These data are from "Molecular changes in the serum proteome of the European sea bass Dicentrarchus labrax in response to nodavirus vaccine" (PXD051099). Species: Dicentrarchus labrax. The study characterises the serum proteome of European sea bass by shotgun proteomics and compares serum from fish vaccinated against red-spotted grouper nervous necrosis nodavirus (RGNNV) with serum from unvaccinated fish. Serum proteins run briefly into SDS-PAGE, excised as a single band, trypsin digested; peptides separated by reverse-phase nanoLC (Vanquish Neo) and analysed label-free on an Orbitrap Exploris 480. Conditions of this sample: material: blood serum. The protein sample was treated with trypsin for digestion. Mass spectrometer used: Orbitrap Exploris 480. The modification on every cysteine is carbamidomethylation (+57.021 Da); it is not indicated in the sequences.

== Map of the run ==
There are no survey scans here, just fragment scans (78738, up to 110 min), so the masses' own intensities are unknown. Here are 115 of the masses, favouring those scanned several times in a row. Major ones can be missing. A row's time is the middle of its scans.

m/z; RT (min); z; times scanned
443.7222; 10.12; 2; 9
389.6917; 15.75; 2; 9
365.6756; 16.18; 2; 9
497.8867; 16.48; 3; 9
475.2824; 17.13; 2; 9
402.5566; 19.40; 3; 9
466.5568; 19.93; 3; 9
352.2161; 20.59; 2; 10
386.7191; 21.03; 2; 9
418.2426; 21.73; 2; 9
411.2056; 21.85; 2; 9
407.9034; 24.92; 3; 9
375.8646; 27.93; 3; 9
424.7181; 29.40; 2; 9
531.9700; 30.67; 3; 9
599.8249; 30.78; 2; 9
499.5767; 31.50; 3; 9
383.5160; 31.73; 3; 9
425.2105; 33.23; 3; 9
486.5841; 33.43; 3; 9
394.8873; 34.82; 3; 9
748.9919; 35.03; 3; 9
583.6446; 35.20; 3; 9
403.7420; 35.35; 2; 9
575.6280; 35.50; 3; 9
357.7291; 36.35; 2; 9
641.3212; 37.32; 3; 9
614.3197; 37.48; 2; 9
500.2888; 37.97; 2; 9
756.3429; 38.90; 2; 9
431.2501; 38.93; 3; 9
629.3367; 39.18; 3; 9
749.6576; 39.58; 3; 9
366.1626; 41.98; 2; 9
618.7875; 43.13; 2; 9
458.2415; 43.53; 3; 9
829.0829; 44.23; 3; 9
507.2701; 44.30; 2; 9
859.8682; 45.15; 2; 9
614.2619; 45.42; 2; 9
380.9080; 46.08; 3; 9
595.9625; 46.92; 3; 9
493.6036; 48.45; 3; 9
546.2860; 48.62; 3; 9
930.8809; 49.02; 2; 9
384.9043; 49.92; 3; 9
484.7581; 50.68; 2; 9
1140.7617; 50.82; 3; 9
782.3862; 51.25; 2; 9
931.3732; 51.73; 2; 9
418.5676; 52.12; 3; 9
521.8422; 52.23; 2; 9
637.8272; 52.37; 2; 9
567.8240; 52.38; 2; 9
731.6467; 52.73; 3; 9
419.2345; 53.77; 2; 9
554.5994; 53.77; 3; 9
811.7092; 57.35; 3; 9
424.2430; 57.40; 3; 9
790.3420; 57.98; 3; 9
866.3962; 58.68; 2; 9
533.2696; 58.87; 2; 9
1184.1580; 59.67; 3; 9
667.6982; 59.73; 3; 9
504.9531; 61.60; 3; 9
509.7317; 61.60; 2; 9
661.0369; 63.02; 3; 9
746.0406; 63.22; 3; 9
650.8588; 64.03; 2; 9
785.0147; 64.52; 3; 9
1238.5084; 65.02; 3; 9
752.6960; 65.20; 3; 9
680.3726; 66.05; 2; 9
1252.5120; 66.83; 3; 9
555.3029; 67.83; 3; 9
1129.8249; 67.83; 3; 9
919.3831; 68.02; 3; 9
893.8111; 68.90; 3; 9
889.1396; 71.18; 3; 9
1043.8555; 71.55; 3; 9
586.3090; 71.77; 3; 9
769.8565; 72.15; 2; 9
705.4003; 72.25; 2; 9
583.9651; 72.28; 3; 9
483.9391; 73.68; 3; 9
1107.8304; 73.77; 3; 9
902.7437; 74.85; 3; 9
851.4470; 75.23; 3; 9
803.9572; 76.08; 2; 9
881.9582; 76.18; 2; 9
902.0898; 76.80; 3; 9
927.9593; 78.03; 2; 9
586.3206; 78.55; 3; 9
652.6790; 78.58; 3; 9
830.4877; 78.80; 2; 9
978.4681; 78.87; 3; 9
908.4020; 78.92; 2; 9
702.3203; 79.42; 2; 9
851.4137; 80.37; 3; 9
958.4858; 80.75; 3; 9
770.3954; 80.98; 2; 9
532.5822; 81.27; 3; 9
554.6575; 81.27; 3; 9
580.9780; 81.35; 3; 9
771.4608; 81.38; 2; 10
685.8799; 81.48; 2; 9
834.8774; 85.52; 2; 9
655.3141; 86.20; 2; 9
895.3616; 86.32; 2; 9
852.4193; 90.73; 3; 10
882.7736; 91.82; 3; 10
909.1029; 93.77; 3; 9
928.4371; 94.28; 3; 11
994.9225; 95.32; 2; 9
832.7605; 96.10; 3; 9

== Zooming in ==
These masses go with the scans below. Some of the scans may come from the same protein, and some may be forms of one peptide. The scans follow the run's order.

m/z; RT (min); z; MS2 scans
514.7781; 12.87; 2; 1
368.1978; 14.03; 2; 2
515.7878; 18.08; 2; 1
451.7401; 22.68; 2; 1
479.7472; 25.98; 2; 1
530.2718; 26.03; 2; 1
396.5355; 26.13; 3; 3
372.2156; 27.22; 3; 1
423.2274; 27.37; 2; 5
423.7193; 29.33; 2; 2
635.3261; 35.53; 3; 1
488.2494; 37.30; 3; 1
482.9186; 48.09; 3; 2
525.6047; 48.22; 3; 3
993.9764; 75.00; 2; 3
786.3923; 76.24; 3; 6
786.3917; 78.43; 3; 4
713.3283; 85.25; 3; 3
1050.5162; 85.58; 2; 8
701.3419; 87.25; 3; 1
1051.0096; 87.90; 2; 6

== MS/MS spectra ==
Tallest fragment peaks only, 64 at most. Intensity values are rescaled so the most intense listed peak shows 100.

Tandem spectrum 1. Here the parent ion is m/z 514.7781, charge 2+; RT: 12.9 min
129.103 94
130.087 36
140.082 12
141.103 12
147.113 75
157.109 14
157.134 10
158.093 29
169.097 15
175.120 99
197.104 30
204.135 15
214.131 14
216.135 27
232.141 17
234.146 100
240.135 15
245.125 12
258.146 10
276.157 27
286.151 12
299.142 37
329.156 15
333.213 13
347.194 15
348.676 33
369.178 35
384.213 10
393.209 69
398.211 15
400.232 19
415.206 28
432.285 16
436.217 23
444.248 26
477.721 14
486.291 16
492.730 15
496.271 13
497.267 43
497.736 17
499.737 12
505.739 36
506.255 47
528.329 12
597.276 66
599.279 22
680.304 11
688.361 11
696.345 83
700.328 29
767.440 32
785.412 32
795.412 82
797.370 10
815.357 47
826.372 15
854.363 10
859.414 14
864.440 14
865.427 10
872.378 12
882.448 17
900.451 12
Sequences that fit:
1. HRSTDVVSK (99%)
Matched peaks:
234.146	y2
129.103	y1-H2O
696.345	b6
795.412	b7
147.113	y1
597.276	b5
299.142	b5++
130.087	y1-NH3
348.676	b6++
216.135	y2-H2O
276.157	b2-H2O
882.448	b8
432.285	y4
398.211	b7++
864.440	b8-H2O
333.213	y3
865.427	b8-NH3
Probable co-eluting peptide: GRDTYSSSR [z=2] - y1 175.120, b2 214.131, b3 329.156, y4 436.217, y5 599.279, b6 680.304, y6 700.328, y7 815.357, b8 854.363

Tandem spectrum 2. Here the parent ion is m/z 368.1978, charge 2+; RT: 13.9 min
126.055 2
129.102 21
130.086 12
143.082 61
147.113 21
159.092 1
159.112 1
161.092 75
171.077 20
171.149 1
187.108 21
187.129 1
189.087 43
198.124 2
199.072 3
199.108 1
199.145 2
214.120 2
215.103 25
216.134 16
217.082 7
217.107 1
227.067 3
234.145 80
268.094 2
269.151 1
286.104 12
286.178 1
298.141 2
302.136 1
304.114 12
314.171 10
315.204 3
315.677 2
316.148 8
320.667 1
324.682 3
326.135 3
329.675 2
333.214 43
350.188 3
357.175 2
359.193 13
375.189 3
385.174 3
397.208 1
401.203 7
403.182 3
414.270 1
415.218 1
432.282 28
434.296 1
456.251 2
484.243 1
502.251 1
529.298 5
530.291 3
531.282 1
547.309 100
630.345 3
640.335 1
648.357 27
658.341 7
Relative to scan 1, this peptide measures about 293.16 Da lighter. Recurring here: scan 1's y1, y2, y3 and y4. Moved by the same mass: that scan's b5 to 304.114 (b3 here), b6 to 403.182 (b4 here), b7 to 502.251 (b5 here).
Sequences that fit:
1. STDVVSK (99%)
Matched peaks:
547.309	y5
234.145	y2
161.092	a2
333.214	y3
189.087	b2
432.282	y4
648.357	y6
215.103	DV internal
129.102	y1-H2O
147.113	y1
187.108	VS internal
171.077	b2-H2O
216.134	y2-H2O
359.193	precursor-H2O++
286.104	b3-H2O
130.086	y1-NH3
304.114	b3
314.171	DVV internal
316.148	TDV internal
217.082	TD internal
401.203	DVVS internal
529.298	y5-H2O
385.174	b4-H2O
403.182	b4
324.682	y6++
315.204	y3-H2O
199.072	TD-H2O internal
375.189	a4
630.345	y6-H2O
315.677	y6-H2O++
199.145	VV internal
298.141	TDV-H2O internal
286.178	VVS internal
171.149	VV-CO internal
159.112	VS-CO internal
484.243	b5-H2O
415.218	TDVV internal
502.251	b5
414.270	y4-H2O

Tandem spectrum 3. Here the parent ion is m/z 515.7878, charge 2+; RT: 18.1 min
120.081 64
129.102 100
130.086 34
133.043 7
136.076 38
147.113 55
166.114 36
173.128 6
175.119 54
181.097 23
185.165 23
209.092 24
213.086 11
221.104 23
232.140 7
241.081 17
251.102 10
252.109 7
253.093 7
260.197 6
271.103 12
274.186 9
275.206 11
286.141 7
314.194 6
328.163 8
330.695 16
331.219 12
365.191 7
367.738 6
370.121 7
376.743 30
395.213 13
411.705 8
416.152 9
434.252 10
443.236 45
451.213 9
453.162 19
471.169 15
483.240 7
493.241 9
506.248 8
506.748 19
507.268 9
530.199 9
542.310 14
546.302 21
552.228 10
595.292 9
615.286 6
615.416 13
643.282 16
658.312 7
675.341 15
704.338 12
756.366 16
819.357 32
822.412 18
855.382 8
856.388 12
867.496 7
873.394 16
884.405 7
Sequences that fit:
1. YDHNLLKK (99%)
Matched peaks:
129.102	y1-H2O
147.113	y1
136.076	immonium Y
130.086	y1-NH3
376.743	y6++
643.282	b5
756.366	b6
615.416	y5
275.206	y2
434.252	y7++
251.102	a2
530.199	b4
507.268	precursor-NH3++
416.152	b3
867.496	y7
365.191	HNL internal
615.286	a5

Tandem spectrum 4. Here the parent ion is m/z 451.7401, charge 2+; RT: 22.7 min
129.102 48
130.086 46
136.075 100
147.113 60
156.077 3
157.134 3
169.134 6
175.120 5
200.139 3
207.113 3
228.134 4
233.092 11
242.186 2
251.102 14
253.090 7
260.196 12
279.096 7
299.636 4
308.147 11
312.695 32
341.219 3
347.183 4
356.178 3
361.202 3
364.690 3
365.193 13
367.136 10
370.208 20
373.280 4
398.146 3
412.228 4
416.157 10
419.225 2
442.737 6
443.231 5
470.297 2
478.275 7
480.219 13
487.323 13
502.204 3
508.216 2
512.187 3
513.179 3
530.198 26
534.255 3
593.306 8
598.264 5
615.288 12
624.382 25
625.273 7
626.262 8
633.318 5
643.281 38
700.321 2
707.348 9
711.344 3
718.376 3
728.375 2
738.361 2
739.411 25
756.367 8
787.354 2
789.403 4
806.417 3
Relative to scan 3, the neutral mass is about 128.10 Da lighter. The peaks in common include that scan's b3, b4, b5, b6 and y1. Moved by the same mass, divided by the ion's charge: scan 3's y5 to 487.323 (y4 here), y6++ to 312.695 (y5++ here), y7 to 739.411 (y6 here), y7++ to 370.208 (y6++ here).
Sequences that fit:
1. YDHNLLK (99%)
Matched peaks:
136.075	immonium Y
147.113	y1
129.102	y1-H2O
130.086	y1-NH3
643.281	b5
312.695	y5++
530.198	b4
739.411	y6
624.382	y5
370.208	y6++
251.102	a2
480.219	DHNL internal
365.193	HNL internal
487.323	y4
615.288	a5
260.196	y2
367.136	DHN internal
416.157	b3
756.367	b6
626.262	b5-NH3
478.275	HNLL internal
625.273	b5-H2O
279.096	b2
442.737	precursor-H2O++
443.231	precursor-NH3++
228.134	NL internal
373.280	y3
512.187	b4-H2O
502.204	a4
361.202	y6-H2O++
200.139	NL-CO internal
398.146	b3-H2O
341.219	NLL internal
728.375	a6
470.297	y4-NH3
738.361	b6-H2O
242.186	y2-H2O
Probable co-eluting peptide: LGVVDGNTK [z=2] - y4 419.225, y5 534.255, y6 633.318, y8 789.403

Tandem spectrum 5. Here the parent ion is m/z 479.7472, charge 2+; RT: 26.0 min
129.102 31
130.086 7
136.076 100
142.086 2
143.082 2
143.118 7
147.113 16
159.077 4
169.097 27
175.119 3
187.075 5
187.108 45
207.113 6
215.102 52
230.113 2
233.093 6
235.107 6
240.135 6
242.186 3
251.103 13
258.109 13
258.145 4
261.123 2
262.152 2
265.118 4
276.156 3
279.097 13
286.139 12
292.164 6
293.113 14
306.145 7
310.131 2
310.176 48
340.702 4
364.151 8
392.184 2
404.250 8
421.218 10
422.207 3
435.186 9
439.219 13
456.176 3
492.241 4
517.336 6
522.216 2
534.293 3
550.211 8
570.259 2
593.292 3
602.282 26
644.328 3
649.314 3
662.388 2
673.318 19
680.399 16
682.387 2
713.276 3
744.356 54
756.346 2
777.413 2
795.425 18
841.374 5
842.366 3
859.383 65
Sequences that fit:
1. YDYLKEK (99%)
Matched peaks:
136.076	immonium Y
129.102	y1-H2O
795.425	y6
680.399	y5
147.113	y1
251.103	a2
279.097	b2
404.250	y3
130.086	y1-NH3
517.336	y4
340.702	y5++
258.145	y2-H2O
276.156	y2
534.293	YLKE internal
392.184	DYL internal
777.413	y6-H2O
662.388	y5-H2O

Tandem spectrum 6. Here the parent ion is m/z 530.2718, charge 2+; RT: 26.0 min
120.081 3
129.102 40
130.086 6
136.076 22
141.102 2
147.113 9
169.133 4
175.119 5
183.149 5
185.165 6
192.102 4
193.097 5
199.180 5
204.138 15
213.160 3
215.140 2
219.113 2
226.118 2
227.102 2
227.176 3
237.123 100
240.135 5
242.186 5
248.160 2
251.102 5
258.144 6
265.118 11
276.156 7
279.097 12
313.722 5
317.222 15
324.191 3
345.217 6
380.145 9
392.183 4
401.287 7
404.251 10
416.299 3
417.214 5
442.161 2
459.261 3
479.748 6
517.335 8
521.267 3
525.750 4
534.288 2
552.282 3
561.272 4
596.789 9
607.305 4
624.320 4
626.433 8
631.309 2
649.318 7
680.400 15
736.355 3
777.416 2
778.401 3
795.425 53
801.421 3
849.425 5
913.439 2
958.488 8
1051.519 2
Against scan 5, this peptide measures about 101.05 Da heavier. Recurring here: that scan's y1, y2, y3, y4, y5 and y6. Moved by the same mass: scan 5's b2 to 380.145 (b3 here).
Sequences that fit:
1. TYDYLKEK (99%)
Matched peaks:
237.123	a2
795.425	y6
129.102	y1-H2O
136.076	immonium Y
680.400	y5
279.097	YD internal
265.118	b2
404.251	y3
147.113	y1
380.145	b3
517.335	y4
958.488	y7
276.156	y2
130.086	y1-NH3
479.748	y7++
258.144	y2-H2O
242.186	LK internal
251.102	YD-CO internal
392.183	DYL internal
521.267	precursor-H2O++
778.401	y6-NH3
777.416	y6-H2O
913.439	b7
442.161	YDY internal

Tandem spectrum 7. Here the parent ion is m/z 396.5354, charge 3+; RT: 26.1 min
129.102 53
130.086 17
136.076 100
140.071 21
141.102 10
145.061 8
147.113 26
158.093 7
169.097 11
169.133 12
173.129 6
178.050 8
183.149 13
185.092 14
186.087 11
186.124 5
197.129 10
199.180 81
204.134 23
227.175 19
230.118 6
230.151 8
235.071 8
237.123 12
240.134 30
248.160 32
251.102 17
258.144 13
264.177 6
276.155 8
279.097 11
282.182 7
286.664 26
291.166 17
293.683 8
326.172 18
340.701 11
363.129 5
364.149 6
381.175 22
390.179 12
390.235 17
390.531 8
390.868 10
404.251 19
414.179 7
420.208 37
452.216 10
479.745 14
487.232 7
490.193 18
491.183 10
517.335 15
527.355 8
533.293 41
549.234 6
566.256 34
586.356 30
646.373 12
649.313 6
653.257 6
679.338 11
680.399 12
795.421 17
Relative to scan 6, this peptide measures about 128.06 Da heavier. The peaks in common include scan 6's y1, y2, y3, y4, y5, y6 and y7++.
Sequences that fit:
1. QTYDYLKEK (99%)
Matched peaks:
136.076	immonium Y
129.102	y1-H2O
147.113	y1
404.251	y3
490.193	b4-H2O
130.086	y1-NH3
795.421	y6
517.335	y4
479.745	y7++
258.144	y2-H2O
680.399	y5
340.701	y5++
390.868	precursor-NH3+++
491.183	b4-NH3
390.531	precursor-H2O+++
276.155	y2
653.257	b5-H2O
Probable co-eluting peptide: TKCPIPVVSGK [z=3] - y2 204.134, b2 230.151, y3 291.166, b3 390.179, y4 390.235, b4 487.232, y6 586.356

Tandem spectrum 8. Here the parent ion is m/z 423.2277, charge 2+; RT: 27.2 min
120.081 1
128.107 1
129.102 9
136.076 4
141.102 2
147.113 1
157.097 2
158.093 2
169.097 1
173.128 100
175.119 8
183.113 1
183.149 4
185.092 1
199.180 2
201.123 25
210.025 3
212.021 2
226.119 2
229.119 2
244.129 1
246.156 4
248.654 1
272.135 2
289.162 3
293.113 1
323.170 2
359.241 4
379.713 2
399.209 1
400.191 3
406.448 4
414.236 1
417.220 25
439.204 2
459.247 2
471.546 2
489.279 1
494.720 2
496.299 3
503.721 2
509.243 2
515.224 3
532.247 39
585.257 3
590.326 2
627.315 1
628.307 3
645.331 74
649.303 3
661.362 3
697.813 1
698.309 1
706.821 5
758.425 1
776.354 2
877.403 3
Sequences that fit:
1. SLLDQNR (99%)
Matched peaks:
173.128	a2
645.331	y5
532.247	y4
417.220	y3
201.123	b2
175.119	y1
289.162	y2
515.224	y4-NH3
628.307	y5-NH3
400.191	y3-NH3
229.119	LD internal
272.135	y2-NH3
323.170	y5++
379.713	y6++
158.093	y1-NH3
183.113	b2-H2O
399.209	y3-H2O
627.315	y5-H2O

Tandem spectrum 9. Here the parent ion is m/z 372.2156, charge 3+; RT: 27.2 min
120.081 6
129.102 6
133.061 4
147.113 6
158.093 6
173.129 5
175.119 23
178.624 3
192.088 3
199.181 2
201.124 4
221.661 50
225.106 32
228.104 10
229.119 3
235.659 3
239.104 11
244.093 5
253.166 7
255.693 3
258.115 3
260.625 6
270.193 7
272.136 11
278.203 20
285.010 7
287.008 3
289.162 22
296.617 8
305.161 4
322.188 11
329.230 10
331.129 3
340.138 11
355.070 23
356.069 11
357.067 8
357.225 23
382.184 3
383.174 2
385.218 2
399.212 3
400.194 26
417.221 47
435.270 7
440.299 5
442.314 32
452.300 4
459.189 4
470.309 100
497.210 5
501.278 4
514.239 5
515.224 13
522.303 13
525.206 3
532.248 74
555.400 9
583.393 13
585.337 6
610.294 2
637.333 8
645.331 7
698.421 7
Against scan 8, this peptide measures about 269.18 Da heavier. Recurring here: scan 8's y1, y2, y3, y4 and y5. Moved by the same mass: scan 8's b2 to 470.309 (b4 here).
Sequences that fit:
1. IRSLLDQNR (99%)
Matched peaks:
470.309	b4
532.248	y4
417.221	y3
442.314	a4
400.194	y3-NH3
175.119	y1
357.225	b3
289.162	y2
583.393	b5
515.224	y4-NH3
272.136	y2-NH3
329.230	a3
555.400	a5
645.331	y5
253.166	b2-NH3
698.421	b6
270.193	b2
158.093	y1-NH3
514.239	y4-H2O
244.093	DQ internal
173.129	SL-CO internal
452.300	b4-H2O
201.124	SL internal
501.278	y8++
229.119	LD internal
399.212	y3-H2O
258.115	y4-NH3++
235.659	b4++

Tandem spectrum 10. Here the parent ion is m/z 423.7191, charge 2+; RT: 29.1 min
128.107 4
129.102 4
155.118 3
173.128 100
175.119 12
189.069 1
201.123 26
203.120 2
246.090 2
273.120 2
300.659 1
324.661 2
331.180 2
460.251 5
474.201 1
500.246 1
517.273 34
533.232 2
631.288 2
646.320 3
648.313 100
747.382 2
Relative to scan 8, this peptide measures about 0.98 Da heavier. Shared peaks include that scan's b2 and y1. Moved by the same mass: scan 8's y4 to 533.232, y5 to 646.320.
Sequences that fit:
1. SLLDQN(+0.98)R (90%)
Matched peaks:
173.128	a2
201.123	b2
175.119	y1
646.320	y5
273.120	y2-NH3
533.232	y4

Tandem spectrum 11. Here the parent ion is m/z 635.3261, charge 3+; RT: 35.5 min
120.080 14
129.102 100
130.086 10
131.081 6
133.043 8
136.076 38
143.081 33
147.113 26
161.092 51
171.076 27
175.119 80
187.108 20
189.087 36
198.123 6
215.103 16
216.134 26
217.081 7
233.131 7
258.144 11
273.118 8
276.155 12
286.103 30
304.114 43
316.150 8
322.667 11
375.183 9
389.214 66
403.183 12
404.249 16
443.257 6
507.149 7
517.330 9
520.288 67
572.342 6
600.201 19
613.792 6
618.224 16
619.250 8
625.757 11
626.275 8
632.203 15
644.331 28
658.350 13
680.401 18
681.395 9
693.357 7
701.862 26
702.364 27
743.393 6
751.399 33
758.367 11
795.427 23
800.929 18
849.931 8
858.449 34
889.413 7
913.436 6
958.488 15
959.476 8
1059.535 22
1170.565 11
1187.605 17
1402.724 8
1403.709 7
Relative to scan 7, the neutral mass is about 716.37 Da heavier. Recurring here: that scan's y1, y2, y3, y4, y5 and y6.
Sequences that fit:
1. STDVVSKQTYDYLKEK (99%)
Matched peaks:
129.102	y1-H2O
389.214	y6-H2O++
161.092	a2
304.114	b3
136.076	immonium Y
189.087	b2
858.449	y14++
751.399	y12++
286.103	b3-H2O
171.076	b2-H2O
702.364	y11++ isotope
216.134	SK internal
147.113	y1
701.862	y11++
795.427	y6
1059.535	y8
187.108	VS internal
800.929	y13++
680.401	y5
1187.605	y9
215.103	DV internal
404.249	y3
958.488	y7
658.350	y10++
403.183	b4
276.155	y2
258.144	y2-H2O
1170.565	y9-NH3
130.086	y1-NH3
517.330	y4
316.150	TDV internal
849.931	y14-NH3++
1402.724	y11
693.357	y11-NH3++
217.081	TD internal
198.123	SK-H2O internal

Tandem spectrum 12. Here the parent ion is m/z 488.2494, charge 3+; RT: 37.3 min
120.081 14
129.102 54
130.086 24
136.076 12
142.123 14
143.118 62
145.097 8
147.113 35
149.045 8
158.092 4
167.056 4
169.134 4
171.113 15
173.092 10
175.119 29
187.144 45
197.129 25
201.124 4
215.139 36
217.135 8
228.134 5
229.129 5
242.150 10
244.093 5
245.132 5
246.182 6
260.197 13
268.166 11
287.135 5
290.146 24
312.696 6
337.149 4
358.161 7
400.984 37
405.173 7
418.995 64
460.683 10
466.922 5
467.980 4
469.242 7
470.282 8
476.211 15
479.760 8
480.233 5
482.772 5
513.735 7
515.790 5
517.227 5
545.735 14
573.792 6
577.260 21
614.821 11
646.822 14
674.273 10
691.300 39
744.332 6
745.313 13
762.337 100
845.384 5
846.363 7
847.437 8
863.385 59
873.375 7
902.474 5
Relative to scan 4, the neutral mass is about 560.26 Da heavier. Recurring here: that scan's y1, y2 and y5++.
Sequences that fit:
1. GLM(+15.99)DKYDHNLLK (99%)
Matched peaks:
143.118	a2
129.102	y1-H2O
187.144	y3++
147.113	y1
130.086	y1-NH3
171.113	b2
646.822	y10++
545.735	b9++
260.197	y2
136.076	immonium Y
614.821	y10-CH4SO++
469.242	y11+++
312.696	y5++
515.790	y8++
902.474	y7

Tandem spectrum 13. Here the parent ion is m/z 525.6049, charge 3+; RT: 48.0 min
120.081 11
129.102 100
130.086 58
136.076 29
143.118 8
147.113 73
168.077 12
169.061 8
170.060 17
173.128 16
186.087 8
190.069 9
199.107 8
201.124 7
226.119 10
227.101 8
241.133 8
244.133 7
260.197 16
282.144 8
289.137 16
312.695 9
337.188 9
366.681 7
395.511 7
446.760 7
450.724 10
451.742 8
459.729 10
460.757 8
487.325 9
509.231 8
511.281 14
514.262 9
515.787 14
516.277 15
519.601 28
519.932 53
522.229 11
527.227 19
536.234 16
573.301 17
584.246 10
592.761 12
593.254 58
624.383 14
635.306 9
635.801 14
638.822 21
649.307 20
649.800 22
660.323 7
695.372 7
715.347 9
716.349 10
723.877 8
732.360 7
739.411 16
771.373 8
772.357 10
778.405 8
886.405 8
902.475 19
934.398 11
Relative to scan 4, this peptide measures about 672.33 Da heavier. Shared peaks include that scan's y1, y2, y4, y5, y5++ and y6.
Sequences that fit:
1. QGLMDKYDHNLLK (99%)
Matched peaks:
129.102	y1-H2O
147.113	y1
130.086	y1-NH3
593.254	b10-NH3++
519.932	precursor-NH3+++
136.076	immonium Y
519.601	precursor-H2O+++
649.800	b11-NH3++
638.822	y10++
649.307	b11-H2O++
902.475	y7
527.227	b5-H2O
573.301	y9++
260.197	y2
739.411	y6
536.234	b9-NH3++
515.787	y8++
624.383	y5
168.077	b2-H2O
592.761	b10-H2O++
934.398	b8-NH3
487.325	y4
312.695	y5++
186.087	b2
282.144	b3-NH3
723.877	y12++
451.742	y7++
169.061	b2-NH3

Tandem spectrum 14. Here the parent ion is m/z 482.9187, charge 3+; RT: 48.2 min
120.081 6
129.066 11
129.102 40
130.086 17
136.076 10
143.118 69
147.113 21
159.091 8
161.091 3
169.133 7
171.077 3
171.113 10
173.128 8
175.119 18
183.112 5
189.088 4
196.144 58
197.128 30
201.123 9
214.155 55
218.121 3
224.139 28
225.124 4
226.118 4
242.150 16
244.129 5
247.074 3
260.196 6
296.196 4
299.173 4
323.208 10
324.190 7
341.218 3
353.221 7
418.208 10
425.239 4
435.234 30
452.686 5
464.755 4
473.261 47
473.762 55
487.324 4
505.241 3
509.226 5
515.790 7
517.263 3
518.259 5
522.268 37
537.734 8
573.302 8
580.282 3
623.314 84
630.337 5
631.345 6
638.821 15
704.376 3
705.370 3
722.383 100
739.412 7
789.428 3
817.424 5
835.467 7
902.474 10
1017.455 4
Compared with scan 12, this peptide measures about 15.99 Da lighter. The peaks in common include that scan's b2, y1, y2, y7 and y8++. Moved by the same mass, divided by the ion's charge: scan 12's b9++ to 537.734, y10++ to 638.821.
Sequences that fit:
1. GLMDKYDHNLLK (99%)
Matched peaks:
722.383	y6-NH3
143.118	a2
129.102	y1-H2O
147.113	y1
130.086	y1-NH3
638.821	y10++
171.113	b2
902.474	y7
136.076	immonium Y
573.302	y9++
537.734	b9++
515.790	y8++
739.412	y6
260.196	y2
487.324	y4
341.218	NLL internal

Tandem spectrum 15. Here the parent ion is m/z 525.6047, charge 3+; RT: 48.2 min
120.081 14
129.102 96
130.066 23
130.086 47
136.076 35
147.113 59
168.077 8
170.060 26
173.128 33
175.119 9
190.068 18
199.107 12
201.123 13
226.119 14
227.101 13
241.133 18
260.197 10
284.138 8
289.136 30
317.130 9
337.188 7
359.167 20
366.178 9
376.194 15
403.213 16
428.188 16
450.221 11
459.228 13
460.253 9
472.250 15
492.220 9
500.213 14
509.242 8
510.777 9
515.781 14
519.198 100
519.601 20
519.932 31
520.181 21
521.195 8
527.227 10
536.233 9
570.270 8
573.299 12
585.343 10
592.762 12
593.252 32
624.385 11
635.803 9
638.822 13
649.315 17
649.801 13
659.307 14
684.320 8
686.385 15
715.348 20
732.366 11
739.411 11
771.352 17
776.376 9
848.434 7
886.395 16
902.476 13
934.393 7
Same precursor as scan 13 and at about the same time. The peaks in common include that scan's y1, y2, y5, y6, y7, y8++, y9++ and y10++.
Sequences that fit:
1. QGLMDKYDHNLLK (99%)
Matched peaks:
129.102	y1-H2O
147.113	y1
130.086	y1-NH3
136.076	immonium Y
593.252	b10-NH3++
519.932	precursor-NH3+++
519.601	precursor-H2O+++
515.781	y8++
649.801	b11-NH3++
638.822	y10++
902.476	y7
573.299	y9++
592.762	b10-H2O++
624.385	y5
739.411	y6
527.227	b5-H2O
260.197	y2
536.233	b9-NH3++
168.077	b2-H2O
934.393	b8-NH3

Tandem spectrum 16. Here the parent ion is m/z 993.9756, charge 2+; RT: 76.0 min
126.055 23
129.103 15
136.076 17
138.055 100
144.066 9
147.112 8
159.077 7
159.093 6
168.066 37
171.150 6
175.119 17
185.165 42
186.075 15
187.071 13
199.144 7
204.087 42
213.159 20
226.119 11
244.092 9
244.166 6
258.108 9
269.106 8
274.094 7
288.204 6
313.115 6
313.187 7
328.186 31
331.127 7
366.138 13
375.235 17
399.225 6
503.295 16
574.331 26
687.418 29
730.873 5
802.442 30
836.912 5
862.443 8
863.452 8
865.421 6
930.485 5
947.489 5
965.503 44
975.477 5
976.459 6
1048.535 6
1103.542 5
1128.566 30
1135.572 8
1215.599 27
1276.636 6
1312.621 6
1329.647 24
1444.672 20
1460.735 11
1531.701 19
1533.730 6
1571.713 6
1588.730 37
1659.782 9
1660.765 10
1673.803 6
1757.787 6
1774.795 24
Sequences that fit:
1. IVDAGSDNSYYDLAQSLR (99%)
Matched peaks:
965.503	y8
185.165	a2
1588.730	y14
328.186	b3
1128.566	y9
802.442	y7
687.418	y6
1215.599	y10
574.331	y5
1329.647	y11
1774.795	y16
213.159	b2
1444.672	y12
1531.701	y13
375.235	y3
175.119	y1
136.076	immonium Y
503.295	y4
187.071	DA internal
244.092	DAG internal
1659.782	y15
159.077	DA-CO internal
331.127	DAGS internal
313.187	LAQ internal
1571.713	y14-NH3
399.225	b4
1757.787	y16-NH3
288.204	y2
1312.621	y11-NH3
947.489	y8-H2O

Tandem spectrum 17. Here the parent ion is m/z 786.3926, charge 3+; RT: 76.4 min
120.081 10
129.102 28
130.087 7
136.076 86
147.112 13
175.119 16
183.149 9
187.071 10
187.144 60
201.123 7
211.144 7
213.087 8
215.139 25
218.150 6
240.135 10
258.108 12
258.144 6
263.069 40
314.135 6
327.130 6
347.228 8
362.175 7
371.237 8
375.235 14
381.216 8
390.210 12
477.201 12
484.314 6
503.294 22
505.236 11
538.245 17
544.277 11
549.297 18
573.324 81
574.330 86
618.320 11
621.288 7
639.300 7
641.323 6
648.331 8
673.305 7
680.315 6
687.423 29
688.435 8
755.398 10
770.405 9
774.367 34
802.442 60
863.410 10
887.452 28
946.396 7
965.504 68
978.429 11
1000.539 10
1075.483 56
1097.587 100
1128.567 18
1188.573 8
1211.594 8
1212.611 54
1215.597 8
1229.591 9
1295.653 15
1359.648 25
Relative to scan 16, the neutral mass is about 370.22 Da heavier. Recurring here: that scan's y1, y3, y4, y5, y7, y8, y9 and y10.
Sequences that fit:
1. EKLIVDAGSDNSYYDLAQSLR (99%)
Matched peaks:
574.330	y5
136.076	immonium Y
965.504	y8
802.442	y7
503.294	y4
1128.567	y9
175.119	y1
375.235	y3
240.135	b2-H2O
1229.591	b12
1211.594	b12-H2O
1215.597	y10
484.314	b4
258.144	b2

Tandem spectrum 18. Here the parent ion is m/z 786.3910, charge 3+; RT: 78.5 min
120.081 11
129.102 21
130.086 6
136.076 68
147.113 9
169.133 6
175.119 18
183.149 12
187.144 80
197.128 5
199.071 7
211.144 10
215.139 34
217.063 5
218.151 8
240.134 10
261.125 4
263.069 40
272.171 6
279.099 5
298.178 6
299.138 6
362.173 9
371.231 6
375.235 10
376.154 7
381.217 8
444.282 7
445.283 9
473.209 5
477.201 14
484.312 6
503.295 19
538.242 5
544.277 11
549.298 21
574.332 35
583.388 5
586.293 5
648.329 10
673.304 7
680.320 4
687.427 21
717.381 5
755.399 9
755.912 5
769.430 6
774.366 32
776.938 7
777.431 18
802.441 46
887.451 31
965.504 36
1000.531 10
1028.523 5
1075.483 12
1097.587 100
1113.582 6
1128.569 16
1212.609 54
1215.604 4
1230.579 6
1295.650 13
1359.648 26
Same precursor as scan 17, but 2 min later. Shared peaks include scan 17's y1, y3, y4, y5, y7, y8, y9 and y10.
Sequences that fit:
1. EKLIVDAGSDNSYYDLAQSLR (99%)
Matched peaks:
136.076	immonium Y
802.441	y7
965.504	y8
574.332	y5
503.295	y4
175.119	y1
1128.569	y9
375.235	y3
1000.531	a10
240.134	b2-H2O
371.231	b3
484.312	b4
583.388	b5
1028.523	b10
1215.604	y10

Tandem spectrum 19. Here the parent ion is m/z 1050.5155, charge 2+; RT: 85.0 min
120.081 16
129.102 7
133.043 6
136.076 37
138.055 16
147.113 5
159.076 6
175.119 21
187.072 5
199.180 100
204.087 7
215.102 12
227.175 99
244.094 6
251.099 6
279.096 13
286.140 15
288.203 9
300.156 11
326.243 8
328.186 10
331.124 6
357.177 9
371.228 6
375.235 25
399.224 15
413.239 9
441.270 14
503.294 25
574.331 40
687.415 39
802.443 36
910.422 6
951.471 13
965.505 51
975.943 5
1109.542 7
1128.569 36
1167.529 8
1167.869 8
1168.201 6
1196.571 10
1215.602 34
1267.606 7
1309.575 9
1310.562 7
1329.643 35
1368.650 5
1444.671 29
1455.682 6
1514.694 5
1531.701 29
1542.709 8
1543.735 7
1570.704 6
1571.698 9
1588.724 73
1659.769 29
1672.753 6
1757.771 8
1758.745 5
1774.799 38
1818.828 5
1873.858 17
Relative to scan 16, the neutral mass is about 113.08 Da heavier. The peaks in common include scan 16's y9, y10, y11, y12, y13, y14, y15 and y16. Shifted by that mass: scan 16's b2 to 326.243 (b3 here), b3 to 441.270 (b4 here).
Sequences that fit:
1. LIVDAGSDNSYYDLAQSLR (99%)
Matched peaks:
199.180	a2
227.175	b2
1588.724	y14
965.505	y8
574.331	y5
687.415	y6
1774.799	y16
136.076	immonium Y
802.443	y7
1128.569	y9
1329.643	y11
1215.602	y10
1531.701	y13
1659.769	y15
1444.671	y12
503.294	y4
375.235	y3
175.119	y1
1873.858	y17
286.140	VDA internal
399.224	IVDA internal
441.270	b4
279.096	YD internal
215.102	VD internal
300.156	DLA internal
328.186	IVD internal
288.203	y2
1571.698	y14-NH3
326.243	b3
1757.771	y16-NH3
244.094	DAG internal
1570.704	y14-H2O
159.076	DA-CO internal
331.124	DAGS internal
187.072	DA internal

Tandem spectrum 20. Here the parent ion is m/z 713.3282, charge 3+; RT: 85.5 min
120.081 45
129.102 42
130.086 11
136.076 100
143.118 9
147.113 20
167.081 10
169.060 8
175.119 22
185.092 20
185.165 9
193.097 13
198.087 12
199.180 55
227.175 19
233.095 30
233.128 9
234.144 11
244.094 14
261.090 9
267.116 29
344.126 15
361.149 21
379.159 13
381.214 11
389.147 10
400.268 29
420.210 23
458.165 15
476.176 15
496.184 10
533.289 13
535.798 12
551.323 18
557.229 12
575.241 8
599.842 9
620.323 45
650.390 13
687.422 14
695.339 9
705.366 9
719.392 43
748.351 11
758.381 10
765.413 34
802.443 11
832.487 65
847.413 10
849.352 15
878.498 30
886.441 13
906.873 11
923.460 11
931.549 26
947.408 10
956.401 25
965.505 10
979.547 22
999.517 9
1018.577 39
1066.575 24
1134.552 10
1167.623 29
Sequences that fit:
1. LIVDAGSDNSYYDLAQSLR with a calcium ion in place of two protons (+37.947 Da); the site is not settled (40%)
Matched peaks:
136.076	immonium Y
199.180	a2
956.401	y17++
175.119	y1
227.175	b2
551.323	b6-H2O
849.352	y15++
687.422	y6
244.094	DAG internal
906.873	y16++
802.443	y7
947.408	y17-H2O++
965.505	y8

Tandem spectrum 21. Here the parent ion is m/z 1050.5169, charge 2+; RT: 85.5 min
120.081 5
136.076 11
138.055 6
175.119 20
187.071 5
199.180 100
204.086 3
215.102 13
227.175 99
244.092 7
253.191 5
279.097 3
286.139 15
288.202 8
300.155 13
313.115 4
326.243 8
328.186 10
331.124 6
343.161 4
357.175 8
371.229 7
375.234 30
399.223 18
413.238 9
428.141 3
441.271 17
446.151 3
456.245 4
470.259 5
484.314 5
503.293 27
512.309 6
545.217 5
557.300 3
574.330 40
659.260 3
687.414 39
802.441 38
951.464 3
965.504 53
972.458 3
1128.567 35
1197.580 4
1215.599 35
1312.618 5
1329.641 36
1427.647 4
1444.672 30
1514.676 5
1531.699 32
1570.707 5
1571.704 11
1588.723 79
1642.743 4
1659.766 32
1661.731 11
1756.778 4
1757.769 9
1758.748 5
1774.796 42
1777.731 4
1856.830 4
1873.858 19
The same precursor as scan 19. Shared peaks include that scan's y10, y11, y12, y13, y14, y15, y16 and y17.
Sequences that fit:
1. LIVDAGSDNSYYDLAQSLR (99%)
Matched peaks:
199.180	a2
227.175	b2
1588.723	y14
965.504	y8
1774.796	y16
574.330	y5
687.414	y6
802.441	y7
1329.641	y11
1128.567	y9
1215.599	y10
1531.699	y13
1659.766	y15
375.234	y3
1444.672	y12
503.293	y4
175.119	y1
1873.858	y17
399.223	IVDA internal
441.271	b4
286.139	VDA internal
215.102	VD internal
300.155	DLA internal
136.076	immonium Y
1571.704	y14-NH3
328.186	IVD internal
1757.769	y16-NH3
288.202	y2
326.243	b3
244.092	DAG internal
512.309	b5
331.124	DAGS internal
484.314	a5
1312.618	y11-NH3
1570.707	y14-H2O
1514.676	y13-NH3
187.071	DA internal
343.161	VDAG internal
1642.743	y15-NH3
1197.580	y10-H2O
1427.647	y12-NH3
1756.778	y16-H2O
1856.830	y17-NH3
279.097	YD internal
972.458	b10
557.300	y5-NH3

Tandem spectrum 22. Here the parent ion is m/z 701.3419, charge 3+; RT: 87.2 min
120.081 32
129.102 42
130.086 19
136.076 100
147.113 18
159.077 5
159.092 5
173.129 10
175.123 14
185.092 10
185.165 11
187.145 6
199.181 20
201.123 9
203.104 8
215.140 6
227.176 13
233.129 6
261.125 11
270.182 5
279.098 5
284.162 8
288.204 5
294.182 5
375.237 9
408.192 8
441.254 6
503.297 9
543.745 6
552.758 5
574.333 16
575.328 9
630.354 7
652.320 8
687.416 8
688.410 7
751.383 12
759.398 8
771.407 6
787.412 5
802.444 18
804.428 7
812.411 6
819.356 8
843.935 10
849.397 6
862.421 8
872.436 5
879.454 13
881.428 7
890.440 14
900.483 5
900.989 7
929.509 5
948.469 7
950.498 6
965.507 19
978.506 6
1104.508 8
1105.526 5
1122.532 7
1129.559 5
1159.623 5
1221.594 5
Sequences that fit:
1. LIVDAGSDN(+0.98)SYYDLAQSLR with an M+1 precursor (90%)
Matched peaks:
136.076	immonium Y
199.181	a2
965.507	y8
802.444	y7
574.333	y5
227.176	b2
503.297	y4
375.237	y3
687.416	y6
288.204	y2

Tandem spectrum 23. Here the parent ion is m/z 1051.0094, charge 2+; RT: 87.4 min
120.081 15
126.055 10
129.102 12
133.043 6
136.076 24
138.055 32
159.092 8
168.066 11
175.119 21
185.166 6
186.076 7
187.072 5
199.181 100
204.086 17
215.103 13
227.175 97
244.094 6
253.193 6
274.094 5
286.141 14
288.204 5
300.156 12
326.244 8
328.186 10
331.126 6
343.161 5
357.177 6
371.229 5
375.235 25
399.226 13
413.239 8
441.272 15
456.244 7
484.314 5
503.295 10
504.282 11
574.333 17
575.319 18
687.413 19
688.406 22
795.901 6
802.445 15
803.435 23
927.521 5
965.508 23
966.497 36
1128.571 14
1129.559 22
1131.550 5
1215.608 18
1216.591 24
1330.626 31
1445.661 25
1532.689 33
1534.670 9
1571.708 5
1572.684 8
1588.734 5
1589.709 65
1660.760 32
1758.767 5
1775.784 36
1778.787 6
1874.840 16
Compared with scan 21, this peptide measures about 0.98 Da heavier. The peaks in common include that scan's y3, y4, y5, y6, y7, y8, y9 and y10. Moved by the same mass: that scan's y11 to 1330.626, y12 to 1445.661, y13 to 1532.689, y14 to 1589.709, y15 to 1660.760.
Sequences that fit:
1. LIVDAGSDN(+0.98)SYYDLAQSLR (90%)
Matched peaks:
199.181	a2
227.175	b2
1589.709	y14
1775.784	y16
1532.689	y13
1660.760	y15
1330.626	y11
1445.661	y12
375.235	y3
136.076	immonium Y
965.508	y8
175.119	y1
687.413	y6
1215.608	y10
574.333	y5
1874.840	y17
802.445	y7
441.272	b4
286.141	VDA internal
1128.571	y9
399.226	IVDA internal
215.103	VD internal
300.156	DLA internal
328.186	IVD internal
503.295	y4
1572.684	y14-NH3
326.244	b3
244.094	DAG internal
331.126	DAGS internal
288.204	y2
1758.767	y16-NH3
187.072	DA internal
1571.708	y14-H2O
343.161	VDAG internal

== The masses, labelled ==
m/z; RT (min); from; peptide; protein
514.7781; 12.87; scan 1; HRSTDVVSK; fga
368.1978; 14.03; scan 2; STDVVSK; fga
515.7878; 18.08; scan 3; YDHNLLKK; fga
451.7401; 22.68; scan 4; YDHNLLK; fga
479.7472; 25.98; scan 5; YDYLKEK; fga
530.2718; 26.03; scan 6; TYDYLKEK; fga
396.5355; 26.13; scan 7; QTYDYLKEK; fga
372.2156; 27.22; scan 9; IRSLLDQNR; fga
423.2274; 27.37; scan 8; SLLDQNR; fga
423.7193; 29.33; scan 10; SLLDQN(+0.98)R; fga
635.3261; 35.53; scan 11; STDVVSKQTYDYLKEK; fga
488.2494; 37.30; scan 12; GLM(+15.99)DKYDHNLLK; fga
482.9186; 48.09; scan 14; GLMDKYDHNLLK; fga
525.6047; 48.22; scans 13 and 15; QGLMDKYDHNLLK; fga
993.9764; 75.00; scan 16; IVDAGSDNSYYDLAQSLR; fga
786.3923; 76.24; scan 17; EKLIVDAGSDNSYYDLAQSLR; fga
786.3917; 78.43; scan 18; EKLIVDAGSDNSYYDLAQSLR; fga
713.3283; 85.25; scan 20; LIVDAGSDNSYYDLAQSLR plus a calcium ion in place of two protons (+37.947 Da), site not determined (only a guess); fga, if the peptide is right
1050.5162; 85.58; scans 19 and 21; LIVDAGSDNSYYDLAQSLR; fga
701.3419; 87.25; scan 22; LIVDAGSDN(+0.98)SYYDLAQSLR with an M+1 precursor; fga
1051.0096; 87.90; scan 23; LIVDAGSDN(+0.98)SYYDLAQSLR; fga

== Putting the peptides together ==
- Scans 1, 2, 3, 4, 5, 6, 7, 8, 9, 10, 11, 12, 13, 14, 15, 16, 17, 18, 19, 21, 22 and 23: 15 peptides of Fibrinogen C-terminal domain-containing protein (fga, A0A8C4DM08). These scans cover residues 65-78, 82-90 and 93-129 of its 696 residues. Scan 20 may belong here too.